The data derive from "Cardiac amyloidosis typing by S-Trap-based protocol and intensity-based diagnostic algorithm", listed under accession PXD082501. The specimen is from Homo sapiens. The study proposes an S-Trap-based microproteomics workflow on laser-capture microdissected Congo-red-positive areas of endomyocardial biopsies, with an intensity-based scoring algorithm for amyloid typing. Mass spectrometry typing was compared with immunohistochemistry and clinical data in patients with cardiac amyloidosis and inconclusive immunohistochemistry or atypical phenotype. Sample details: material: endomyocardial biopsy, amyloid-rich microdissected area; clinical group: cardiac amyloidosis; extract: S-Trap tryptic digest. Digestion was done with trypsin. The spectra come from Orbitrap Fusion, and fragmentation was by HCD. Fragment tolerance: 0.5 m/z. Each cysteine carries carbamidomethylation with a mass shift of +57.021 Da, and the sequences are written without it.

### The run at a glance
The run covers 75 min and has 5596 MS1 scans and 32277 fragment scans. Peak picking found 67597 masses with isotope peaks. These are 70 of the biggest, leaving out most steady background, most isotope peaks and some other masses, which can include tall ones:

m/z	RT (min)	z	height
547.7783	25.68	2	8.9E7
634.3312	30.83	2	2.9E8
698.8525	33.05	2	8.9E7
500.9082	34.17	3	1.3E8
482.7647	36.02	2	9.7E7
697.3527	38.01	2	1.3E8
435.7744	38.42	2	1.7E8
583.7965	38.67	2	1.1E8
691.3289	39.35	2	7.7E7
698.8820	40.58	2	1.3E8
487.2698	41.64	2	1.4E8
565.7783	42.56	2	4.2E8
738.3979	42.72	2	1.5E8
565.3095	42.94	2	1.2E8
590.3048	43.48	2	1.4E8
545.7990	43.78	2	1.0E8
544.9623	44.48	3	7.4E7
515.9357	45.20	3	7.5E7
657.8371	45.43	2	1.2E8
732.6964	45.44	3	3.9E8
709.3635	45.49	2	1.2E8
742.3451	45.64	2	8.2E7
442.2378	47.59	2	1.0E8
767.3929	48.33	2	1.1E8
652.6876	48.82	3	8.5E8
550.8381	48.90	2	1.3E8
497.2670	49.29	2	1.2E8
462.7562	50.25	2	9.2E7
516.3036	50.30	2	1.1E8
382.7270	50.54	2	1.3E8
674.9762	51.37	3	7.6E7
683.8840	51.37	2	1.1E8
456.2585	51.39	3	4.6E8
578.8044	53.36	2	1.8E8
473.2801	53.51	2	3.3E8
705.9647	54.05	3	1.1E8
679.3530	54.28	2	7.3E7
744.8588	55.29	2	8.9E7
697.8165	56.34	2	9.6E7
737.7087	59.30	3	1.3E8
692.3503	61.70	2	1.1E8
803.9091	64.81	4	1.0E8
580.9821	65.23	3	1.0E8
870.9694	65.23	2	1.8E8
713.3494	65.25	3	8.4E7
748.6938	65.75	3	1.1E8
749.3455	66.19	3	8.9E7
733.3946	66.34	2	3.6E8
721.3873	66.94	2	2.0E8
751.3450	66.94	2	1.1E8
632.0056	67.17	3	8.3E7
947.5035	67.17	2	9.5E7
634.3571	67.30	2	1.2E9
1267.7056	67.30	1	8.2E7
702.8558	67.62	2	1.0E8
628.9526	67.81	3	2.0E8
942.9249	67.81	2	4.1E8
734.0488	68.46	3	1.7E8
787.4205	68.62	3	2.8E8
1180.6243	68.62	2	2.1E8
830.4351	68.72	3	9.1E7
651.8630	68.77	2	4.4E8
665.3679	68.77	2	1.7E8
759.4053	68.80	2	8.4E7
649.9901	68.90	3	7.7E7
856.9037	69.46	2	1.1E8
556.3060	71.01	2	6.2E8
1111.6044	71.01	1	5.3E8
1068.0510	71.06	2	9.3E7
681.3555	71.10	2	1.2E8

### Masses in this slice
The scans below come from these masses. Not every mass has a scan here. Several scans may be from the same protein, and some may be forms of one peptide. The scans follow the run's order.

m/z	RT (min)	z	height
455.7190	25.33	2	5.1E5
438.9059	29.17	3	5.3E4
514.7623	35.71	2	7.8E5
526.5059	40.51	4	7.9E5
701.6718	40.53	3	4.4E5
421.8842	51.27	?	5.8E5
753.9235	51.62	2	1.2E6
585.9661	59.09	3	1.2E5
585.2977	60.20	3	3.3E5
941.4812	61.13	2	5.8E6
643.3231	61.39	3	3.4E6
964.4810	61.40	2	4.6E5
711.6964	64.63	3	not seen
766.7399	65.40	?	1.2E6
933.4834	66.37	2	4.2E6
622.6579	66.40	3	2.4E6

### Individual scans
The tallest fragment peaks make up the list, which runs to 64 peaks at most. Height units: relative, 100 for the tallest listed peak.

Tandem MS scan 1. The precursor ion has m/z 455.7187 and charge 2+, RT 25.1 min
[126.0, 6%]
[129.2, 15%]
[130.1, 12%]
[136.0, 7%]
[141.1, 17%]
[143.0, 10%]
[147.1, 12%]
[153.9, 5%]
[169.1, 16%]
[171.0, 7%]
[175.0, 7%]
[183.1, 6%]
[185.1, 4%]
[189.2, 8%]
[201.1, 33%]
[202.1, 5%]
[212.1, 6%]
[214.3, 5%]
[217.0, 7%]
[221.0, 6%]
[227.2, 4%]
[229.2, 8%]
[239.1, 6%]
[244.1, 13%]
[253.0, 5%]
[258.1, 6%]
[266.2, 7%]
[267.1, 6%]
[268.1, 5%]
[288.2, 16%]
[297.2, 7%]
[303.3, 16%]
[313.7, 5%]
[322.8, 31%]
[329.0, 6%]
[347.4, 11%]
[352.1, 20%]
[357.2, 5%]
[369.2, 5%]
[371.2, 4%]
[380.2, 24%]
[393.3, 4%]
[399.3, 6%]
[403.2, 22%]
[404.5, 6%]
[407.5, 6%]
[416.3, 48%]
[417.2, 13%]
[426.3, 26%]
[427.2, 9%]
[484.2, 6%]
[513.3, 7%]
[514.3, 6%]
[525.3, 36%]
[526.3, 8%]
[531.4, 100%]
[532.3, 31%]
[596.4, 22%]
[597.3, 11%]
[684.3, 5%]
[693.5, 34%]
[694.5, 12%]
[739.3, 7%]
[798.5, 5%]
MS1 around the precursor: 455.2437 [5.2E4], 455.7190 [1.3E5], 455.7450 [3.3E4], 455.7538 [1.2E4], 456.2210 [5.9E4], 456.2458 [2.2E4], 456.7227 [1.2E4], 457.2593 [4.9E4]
Best hit: SEYQDLR (confidence 95%)
Assignments: 189.2 a2; 217.0 b2; 288.2 y2; 352.1 a3; 380.2 b3; 403.2 y3; 513.3 y4-H2O; 531.4 y4; 532.3 y4 isotope

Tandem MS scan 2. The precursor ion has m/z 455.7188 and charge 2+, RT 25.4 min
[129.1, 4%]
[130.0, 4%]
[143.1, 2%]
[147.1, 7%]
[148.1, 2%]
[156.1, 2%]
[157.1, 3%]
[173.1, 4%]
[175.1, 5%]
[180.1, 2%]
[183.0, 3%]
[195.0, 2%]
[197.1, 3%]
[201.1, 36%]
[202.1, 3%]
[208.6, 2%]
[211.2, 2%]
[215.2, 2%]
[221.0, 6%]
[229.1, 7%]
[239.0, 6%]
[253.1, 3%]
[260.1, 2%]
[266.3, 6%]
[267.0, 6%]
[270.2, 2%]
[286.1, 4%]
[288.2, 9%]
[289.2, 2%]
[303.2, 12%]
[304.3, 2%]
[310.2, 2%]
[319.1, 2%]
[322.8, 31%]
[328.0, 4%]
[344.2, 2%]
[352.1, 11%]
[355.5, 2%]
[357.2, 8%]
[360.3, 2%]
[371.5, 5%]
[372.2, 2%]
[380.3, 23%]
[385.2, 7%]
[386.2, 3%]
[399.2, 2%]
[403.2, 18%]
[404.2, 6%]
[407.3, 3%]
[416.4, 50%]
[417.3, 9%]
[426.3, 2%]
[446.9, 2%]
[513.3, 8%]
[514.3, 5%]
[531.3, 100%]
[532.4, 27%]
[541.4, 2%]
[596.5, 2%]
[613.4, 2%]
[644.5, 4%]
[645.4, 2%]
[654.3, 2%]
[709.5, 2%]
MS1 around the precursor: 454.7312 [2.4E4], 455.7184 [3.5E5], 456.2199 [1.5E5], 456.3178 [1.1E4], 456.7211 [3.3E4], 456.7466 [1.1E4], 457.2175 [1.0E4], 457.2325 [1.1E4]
The same precursor as scan 1 and at about the same time. The peaks in common include that scan's b3, y2, y3 and y4.
Best hit: SEYQDLR (confidence 85%) / none of these (confidence 15%)
Assignments: 157.1 y1-H2O; 175.1 y1; 270.2 y2-H2O; 288.2 y2; 352.1 a3; 380.3 b3; 385.2 y3-H2O; 403.2 y3; 404.2 y3 isotope; 513.3 y4-H2O; 531.3 y4; 532.4 y4 isotope

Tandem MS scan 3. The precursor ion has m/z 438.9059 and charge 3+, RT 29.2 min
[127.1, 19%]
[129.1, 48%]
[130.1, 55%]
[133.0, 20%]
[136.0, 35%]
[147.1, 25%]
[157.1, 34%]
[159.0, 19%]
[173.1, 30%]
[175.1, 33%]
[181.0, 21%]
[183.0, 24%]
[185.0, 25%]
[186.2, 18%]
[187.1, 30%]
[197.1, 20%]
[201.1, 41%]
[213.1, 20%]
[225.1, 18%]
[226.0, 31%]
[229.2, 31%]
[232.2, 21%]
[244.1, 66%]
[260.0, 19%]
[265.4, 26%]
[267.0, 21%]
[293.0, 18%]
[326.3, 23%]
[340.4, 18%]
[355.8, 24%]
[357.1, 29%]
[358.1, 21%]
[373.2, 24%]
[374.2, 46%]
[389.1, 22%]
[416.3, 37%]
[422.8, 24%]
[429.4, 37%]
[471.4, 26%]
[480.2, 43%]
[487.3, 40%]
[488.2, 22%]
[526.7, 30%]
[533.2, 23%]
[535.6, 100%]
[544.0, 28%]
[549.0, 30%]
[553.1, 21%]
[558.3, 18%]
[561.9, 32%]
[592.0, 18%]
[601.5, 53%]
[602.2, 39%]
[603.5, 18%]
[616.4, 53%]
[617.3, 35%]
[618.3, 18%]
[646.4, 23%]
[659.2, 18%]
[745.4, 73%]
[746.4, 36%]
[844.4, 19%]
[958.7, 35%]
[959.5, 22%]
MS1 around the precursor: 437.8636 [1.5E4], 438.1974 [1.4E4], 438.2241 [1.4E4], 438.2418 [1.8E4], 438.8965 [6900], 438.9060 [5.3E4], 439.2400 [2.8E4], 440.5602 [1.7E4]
Best hit: IDQNVEELK(me)GR (confidence 90%)
Assignments: 157.1 y1-H2O; 175.1 y1; 201.1 a2; 229.2 b2; 232.2 y2; 357.1 b3; 373.2 y6++; 374.2 y3; 422.8 y7++; 480.2 y8++; 487.3 y4; 544.0 y9++; 601.5 y10++; 616.4 y5; 745.4 y6; 746.4 y6 isotope; 844.4 y7; 958.7 y8; 959.5 y8 isotope

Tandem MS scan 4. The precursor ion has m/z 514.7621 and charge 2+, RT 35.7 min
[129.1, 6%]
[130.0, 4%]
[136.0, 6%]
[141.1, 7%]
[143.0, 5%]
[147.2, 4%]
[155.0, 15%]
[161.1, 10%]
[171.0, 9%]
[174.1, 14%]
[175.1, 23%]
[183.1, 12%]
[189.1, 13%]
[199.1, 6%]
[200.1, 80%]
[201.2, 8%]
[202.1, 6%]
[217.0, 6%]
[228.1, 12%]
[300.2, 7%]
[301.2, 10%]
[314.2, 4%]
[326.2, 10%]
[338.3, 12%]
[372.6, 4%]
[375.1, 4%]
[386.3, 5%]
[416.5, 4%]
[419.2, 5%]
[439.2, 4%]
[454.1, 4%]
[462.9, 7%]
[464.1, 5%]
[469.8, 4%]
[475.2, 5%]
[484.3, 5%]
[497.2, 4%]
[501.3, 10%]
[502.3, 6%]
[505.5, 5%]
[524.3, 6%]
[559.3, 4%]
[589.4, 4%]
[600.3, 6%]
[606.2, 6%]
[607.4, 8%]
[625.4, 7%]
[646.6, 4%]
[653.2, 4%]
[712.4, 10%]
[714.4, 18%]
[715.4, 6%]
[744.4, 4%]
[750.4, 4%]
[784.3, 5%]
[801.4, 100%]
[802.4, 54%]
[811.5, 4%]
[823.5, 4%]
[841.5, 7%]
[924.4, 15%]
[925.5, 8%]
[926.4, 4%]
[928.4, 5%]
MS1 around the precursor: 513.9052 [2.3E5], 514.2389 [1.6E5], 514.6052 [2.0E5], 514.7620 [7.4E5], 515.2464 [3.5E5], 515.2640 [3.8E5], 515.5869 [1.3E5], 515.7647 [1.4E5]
Best hit: NISNVYYR (confidence 99%)
Assignments: 136.0 Imm-Y; 175.1 y1; 200.1 a2; 228.1 b2; 338.3 y2; 484.3 y3-NH3; 501.3 y3; 600.3 y4; 714.4 y5; 715.4 y5 isotope; 801.4 y6; 802.4 y6 isotope

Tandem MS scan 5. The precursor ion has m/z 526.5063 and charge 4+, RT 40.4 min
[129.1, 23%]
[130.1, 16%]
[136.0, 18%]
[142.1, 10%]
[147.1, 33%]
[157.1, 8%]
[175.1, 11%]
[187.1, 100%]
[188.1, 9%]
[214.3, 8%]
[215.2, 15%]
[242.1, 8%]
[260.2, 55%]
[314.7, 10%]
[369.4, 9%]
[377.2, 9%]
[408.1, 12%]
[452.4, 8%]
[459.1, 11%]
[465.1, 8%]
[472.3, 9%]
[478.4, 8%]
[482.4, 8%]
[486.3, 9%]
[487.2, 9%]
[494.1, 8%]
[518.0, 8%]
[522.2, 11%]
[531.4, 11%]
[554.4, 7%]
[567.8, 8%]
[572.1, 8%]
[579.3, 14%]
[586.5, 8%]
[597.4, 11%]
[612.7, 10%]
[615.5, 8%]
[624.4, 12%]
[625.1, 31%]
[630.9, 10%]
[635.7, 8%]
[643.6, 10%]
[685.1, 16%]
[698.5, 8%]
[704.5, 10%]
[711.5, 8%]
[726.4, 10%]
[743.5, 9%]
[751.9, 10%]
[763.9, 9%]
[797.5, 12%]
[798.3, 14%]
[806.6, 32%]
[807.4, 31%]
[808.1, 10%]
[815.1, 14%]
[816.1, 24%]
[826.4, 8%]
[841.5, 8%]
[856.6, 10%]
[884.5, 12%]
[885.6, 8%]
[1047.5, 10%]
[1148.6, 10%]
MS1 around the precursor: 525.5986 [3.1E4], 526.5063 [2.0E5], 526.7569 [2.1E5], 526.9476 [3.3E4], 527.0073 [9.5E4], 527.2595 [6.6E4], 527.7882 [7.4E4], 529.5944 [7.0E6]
Best hit: DVQDTHTYSAELDRPDIK (confidence 99%)
Assignments: 129.1 y1-H2O; 136.0 Imm-Y; 147.1 y1; 187.1 a2; 215.2 b2; 242.1 y2-H2O; 260.2 y2; 314.7 y5++; 472.3 y4; 522.2 precursor-H2O++++; 624.4 b11++; 704.5 y12++; 726.4 y6-NH3; 743.5 y6; 797.5 b7; 856.6 y7; 1047.5 b9

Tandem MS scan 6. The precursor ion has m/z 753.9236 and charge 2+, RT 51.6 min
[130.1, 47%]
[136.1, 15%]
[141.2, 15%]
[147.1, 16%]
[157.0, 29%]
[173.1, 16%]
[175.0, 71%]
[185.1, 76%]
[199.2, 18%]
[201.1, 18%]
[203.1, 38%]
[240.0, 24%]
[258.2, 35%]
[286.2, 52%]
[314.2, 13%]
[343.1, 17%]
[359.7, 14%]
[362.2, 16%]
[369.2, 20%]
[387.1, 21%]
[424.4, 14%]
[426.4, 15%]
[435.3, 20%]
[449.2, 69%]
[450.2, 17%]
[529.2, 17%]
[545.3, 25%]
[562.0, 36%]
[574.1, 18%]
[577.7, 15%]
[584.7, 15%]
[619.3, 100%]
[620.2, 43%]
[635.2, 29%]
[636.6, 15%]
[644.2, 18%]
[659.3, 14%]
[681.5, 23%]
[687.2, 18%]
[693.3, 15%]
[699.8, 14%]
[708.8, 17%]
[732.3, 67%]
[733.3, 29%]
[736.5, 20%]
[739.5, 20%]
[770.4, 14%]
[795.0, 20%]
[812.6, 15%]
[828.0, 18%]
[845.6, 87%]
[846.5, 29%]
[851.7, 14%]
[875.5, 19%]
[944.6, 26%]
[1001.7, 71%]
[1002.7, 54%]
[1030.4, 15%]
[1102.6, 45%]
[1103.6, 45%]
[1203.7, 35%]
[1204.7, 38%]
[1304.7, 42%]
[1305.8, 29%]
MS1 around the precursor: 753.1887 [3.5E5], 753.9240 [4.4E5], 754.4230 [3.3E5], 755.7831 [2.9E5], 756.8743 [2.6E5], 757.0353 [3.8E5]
Best hit: TTTTTGVLLGISSQK (confidence 99%)
Assignments: 147.1 y1; 175.0 a2; 185.1 b2-H2O; 203.1 b2; 258.2 y2-NH3; 286.2 b3-H2O; 362.2 y3; 387.1 b4-H2O; 449.2 y4; 450.2 y4 isotope; 545.3 b6-H2O or y5-NH3; 619.3 y6; 620.2 y6 isotope; 732.3 y7; 733.3 y7 isotope; 845.6 y8; 846.5 y8 isotope; 944.6 y9; 1001.7 y10; 1002.7 y10 isotope; 1102.6 y11; 1203.7 y12; 1304.7 y13; 1305.8 y13 isotope

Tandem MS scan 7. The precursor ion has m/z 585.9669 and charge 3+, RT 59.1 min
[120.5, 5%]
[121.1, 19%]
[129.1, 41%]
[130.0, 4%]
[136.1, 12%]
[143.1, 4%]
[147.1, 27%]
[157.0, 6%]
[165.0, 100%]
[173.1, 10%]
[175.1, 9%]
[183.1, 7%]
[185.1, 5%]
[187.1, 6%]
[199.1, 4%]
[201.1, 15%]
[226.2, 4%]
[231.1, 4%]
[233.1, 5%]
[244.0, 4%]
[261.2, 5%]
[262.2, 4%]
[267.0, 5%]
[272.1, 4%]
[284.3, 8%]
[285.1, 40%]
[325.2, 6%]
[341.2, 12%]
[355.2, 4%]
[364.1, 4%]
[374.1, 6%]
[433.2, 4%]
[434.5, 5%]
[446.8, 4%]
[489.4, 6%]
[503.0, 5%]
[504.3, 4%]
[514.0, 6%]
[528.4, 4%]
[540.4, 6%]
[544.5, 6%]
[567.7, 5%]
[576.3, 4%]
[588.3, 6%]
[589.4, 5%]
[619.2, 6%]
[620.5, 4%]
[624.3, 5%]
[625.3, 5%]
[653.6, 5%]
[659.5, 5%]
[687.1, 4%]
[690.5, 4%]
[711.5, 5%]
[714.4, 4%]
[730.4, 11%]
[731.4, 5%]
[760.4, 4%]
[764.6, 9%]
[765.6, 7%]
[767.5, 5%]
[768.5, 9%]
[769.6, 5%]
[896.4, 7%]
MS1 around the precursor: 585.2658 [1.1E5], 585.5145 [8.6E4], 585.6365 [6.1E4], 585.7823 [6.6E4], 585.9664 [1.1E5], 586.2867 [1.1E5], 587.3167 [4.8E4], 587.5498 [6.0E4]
Best hit: no reliable match

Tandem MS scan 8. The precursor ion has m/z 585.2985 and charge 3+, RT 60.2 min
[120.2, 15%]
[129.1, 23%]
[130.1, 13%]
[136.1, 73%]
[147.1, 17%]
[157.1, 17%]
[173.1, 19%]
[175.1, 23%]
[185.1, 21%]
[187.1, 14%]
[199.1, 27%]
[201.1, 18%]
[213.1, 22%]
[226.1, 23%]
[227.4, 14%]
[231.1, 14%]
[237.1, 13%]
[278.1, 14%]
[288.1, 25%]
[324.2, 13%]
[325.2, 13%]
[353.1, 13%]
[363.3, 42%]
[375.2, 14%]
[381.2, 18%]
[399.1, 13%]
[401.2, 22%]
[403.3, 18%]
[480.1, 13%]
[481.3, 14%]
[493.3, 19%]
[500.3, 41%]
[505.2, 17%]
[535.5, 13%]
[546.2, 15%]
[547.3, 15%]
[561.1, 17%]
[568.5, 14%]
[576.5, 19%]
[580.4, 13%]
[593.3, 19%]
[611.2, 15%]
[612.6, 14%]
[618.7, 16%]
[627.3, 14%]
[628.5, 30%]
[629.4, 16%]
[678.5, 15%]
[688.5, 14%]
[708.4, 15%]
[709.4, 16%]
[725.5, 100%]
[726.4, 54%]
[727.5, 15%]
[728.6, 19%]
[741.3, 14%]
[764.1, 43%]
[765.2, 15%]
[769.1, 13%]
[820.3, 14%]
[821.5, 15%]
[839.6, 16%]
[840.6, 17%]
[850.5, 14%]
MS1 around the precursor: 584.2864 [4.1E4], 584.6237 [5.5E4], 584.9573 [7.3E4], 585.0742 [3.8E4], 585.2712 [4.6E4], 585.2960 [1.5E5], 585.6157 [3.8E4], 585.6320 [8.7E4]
Best hit: EETGFSTYNPQVIIR (confidence 98%)
Assignments: 120.2 Imm-F; 136.1 Imm-Y; 157.1 y1-H2O; 175.1 y1; 231.1 a2; 288.1 y2; 363.3 y6++; 399.1 b4-H2O; 401.2 y3; 500.3 y4; 628.5 y5; 629.4 y5 isotope; 708.4 y6-NH3; 725.5 y6; 726.4 y6 isotope; 839.6 y7

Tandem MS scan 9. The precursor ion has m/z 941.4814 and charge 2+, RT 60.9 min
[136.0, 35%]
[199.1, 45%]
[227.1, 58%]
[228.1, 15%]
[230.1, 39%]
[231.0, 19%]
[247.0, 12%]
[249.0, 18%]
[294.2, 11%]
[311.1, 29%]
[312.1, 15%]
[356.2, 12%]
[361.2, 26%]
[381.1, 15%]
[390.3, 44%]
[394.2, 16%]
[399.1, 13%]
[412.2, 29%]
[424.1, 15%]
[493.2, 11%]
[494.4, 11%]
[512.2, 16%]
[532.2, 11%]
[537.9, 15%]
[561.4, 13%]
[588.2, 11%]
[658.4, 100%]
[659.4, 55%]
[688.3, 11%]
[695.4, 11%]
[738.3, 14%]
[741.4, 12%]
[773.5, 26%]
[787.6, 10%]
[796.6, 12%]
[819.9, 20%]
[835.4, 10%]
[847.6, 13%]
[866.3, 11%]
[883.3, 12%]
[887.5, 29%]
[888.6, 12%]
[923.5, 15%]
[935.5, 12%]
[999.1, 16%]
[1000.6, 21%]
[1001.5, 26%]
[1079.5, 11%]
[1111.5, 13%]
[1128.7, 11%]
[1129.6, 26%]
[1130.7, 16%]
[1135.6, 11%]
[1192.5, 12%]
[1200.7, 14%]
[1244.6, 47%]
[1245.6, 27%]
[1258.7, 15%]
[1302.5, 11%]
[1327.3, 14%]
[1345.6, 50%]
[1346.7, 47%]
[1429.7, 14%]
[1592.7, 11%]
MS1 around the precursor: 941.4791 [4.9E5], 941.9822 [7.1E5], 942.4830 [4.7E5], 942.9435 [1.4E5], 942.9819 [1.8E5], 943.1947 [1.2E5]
Best hit: no confident match

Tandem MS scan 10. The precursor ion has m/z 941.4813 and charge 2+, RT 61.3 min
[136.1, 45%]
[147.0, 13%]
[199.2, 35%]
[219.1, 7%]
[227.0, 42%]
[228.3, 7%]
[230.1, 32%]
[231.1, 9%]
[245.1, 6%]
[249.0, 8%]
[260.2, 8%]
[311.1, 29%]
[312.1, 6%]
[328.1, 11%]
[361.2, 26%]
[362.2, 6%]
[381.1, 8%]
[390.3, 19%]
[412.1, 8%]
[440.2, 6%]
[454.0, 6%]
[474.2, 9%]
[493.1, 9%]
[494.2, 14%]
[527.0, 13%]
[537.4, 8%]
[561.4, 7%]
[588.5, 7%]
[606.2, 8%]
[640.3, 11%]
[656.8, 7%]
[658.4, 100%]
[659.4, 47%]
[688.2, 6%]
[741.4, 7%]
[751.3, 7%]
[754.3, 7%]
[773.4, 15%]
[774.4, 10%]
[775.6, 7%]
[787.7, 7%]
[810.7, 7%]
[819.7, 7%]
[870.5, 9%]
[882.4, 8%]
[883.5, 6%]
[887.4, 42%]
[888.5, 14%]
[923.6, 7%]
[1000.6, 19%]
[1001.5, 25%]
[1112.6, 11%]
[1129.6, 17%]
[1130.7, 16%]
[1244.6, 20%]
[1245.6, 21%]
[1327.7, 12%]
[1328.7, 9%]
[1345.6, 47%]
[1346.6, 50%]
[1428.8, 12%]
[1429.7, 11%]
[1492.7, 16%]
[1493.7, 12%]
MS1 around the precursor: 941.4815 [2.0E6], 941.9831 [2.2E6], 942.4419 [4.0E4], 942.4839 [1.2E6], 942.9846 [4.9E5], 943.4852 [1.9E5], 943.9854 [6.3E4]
Best hit: unassigned

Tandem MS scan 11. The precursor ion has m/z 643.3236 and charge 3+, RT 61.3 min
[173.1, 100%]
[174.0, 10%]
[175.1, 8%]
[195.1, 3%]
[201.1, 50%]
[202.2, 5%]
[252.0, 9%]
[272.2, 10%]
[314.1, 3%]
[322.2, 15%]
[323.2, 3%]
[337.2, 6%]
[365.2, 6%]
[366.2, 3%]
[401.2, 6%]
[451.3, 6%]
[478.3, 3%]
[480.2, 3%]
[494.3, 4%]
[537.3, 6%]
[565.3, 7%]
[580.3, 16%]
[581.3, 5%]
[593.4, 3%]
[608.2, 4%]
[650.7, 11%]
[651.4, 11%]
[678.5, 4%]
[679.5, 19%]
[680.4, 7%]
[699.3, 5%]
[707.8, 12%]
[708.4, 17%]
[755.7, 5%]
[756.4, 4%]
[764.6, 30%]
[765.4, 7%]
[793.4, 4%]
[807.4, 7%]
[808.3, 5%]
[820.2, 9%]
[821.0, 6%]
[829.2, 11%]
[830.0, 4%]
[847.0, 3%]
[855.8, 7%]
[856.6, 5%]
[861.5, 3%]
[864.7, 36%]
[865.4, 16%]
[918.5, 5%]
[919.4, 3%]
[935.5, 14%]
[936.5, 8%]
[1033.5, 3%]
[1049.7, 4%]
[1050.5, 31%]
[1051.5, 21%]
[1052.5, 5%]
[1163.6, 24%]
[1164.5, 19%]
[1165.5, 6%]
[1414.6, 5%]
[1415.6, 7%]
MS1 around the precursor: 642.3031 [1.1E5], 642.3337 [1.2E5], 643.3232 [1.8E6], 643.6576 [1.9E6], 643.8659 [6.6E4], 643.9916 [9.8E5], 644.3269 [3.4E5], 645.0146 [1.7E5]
Best hit: SLAELGGHLDQQVEEFR (confidence 99%)
Assignments: 173.1 a2; 201.1 b2; 272.2 b3; 322.2 y2; 401.2 b4; 451.3 y3; 580.3 y4; 581.3 y4 isotope; 650.7 y10++; 679.5 y11++ or y5; 707.8 y12++; 764.6 y13++; 765.4 b8; 807.4 y6; 820.2 y14-H2O++ or y14-NH3++; 829.2 y14++; 864.7 y15++; 918.5 y7-NH3; 919.4 y7-NH3 isotope; 935.5 y7; 936.5 y7 isotope; 1050.5 y8; 1051.5 y8 isotope; 1163.6 y9; 1164.5 y9 isotope; 1414.6 y12

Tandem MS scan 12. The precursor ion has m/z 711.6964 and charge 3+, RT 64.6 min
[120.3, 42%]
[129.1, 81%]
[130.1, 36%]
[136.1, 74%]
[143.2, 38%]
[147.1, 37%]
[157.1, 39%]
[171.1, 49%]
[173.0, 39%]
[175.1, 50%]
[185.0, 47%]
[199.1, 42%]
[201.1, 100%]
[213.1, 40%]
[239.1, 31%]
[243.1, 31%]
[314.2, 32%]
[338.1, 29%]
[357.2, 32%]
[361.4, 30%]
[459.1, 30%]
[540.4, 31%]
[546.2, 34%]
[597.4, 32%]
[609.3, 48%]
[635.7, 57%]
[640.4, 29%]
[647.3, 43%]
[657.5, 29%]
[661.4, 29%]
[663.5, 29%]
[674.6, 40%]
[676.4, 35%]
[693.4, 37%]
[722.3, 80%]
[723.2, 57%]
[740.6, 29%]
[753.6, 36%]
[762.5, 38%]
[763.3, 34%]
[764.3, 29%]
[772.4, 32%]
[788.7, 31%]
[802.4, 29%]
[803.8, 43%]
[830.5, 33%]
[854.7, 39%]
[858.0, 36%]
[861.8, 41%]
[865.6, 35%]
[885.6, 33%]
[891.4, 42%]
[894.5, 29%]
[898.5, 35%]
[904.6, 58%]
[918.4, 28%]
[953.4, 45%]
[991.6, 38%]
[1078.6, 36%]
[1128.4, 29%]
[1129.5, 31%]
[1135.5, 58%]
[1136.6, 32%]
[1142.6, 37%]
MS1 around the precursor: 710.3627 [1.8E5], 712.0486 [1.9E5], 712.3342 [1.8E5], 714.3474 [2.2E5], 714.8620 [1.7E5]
Best hit: DIPTTEEVIGDLKPGTEYR (confidence 99%)
Assignments: 136.1 Imm-Y; 157.1 y1-H2O; 175.1 y1; 201.1 a2; 338.1 y2; 657.5 b6; 674.6 y12++; 722.3 y6; 803.8 y14++; 898.5 b17++; 904.6 y16++; 953.4 y17++; 1078.6 y9; 1135.5 y10; 1136.6 y10 isotope

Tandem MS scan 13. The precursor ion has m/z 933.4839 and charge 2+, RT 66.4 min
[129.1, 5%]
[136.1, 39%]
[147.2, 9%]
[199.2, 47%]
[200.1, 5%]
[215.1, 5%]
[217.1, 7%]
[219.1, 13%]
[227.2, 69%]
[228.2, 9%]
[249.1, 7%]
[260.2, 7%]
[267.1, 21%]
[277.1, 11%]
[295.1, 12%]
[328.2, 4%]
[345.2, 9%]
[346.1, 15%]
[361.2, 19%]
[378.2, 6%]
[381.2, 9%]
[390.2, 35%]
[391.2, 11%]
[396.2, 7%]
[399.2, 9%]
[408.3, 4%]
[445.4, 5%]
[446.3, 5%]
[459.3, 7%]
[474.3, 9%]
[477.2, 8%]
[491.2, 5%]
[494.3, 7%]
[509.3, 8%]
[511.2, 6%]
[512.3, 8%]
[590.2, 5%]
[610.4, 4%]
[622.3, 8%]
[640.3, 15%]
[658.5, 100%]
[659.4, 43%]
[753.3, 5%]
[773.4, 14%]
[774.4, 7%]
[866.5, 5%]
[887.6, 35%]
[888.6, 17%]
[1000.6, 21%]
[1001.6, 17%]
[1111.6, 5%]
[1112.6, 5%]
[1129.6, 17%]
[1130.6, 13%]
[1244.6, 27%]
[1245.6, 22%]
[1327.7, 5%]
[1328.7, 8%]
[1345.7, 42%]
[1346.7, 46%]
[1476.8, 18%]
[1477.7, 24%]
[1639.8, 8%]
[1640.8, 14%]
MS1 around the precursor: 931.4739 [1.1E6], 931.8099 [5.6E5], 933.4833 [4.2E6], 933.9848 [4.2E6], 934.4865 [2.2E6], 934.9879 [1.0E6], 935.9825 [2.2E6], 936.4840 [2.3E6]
Best hit: unknown

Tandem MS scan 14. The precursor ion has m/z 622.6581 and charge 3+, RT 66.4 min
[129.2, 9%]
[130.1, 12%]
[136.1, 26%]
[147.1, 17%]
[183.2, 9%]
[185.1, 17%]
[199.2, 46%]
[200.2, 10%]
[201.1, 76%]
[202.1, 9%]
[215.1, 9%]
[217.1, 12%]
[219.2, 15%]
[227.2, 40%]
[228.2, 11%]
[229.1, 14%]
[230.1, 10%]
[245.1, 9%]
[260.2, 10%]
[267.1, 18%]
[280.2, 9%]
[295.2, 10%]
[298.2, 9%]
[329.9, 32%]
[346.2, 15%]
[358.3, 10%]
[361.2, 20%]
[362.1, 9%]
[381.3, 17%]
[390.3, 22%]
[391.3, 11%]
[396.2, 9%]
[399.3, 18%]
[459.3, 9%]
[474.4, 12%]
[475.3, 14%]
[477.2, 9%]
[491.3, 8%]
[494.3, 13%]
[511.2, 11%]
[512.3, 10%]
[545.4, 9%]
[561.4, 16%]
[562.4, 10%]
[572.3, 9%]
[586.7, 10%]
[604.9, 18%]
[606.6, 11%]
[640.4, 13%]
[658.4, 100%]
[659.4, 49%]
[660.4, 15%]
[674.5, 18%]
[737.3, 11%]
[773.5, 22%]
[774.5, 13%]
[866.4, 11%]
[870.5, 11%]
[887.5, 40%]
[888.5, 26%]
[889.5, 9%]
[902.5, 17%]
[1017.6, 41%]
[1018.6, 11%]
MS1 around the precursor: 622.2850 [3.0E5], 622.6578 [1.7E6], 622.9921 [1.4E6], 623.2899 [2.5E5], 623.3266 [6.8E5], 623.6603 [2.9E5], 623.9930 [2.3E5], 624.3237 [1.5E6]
Best hit: no reliable match

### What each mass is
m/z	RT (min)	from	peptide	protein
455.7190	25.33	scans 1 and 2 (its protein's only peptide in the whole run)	SEYQDLR	KIF9 (rests on one peptide)
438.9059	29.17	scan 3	IDQNVEELK(me)GR	APOA4
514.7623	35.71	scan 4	NISNVYYR	NEBL
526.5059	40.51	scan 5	DVQDTHTYSAELDRPDIK	NEBL
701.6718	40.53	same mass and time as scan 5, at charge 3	DVQDTHTYSAELDRPDIK	NEBL
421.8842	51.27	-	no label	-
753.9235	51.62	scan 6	TTTTTGVLLGISSQK	LAMA2
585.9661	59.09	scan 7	no label	-
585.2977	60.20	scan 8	EETGFSTYNPQVIIR	LAMA2
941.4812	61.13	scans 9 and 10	no label	-
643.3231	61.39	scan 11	SLAELGGHLDQQVEEFR	APOA4
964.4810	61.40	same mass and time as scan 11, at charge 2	SLAELGGHLDQQVEEFR	APOA4
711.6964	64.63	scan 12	DIPTTEEVIGDLKPGTEYR	EGFLAM
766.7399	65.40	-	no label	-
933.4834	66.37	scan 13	no label	-
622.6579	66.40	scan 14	no label	-

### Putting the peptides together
- Scans 3 and 11: 2 peptides of Apolipoprotein A-IV (APOA4, P06727). These scans cover residues 190-200 and 288-304 of its 396 residues.
- Scans 4 and 5: 2 peptides of Nebulette (NEBL, O76041). These scans cover residues 166-183 and 713-720 of its 1014 residues.
- Scans 6 and 8: 2 peptides of Laminin subunit alpha-2 (LAMA2, P24043). These scans cover residues 1263-1277 and 2970-2984 of its 3122 residues.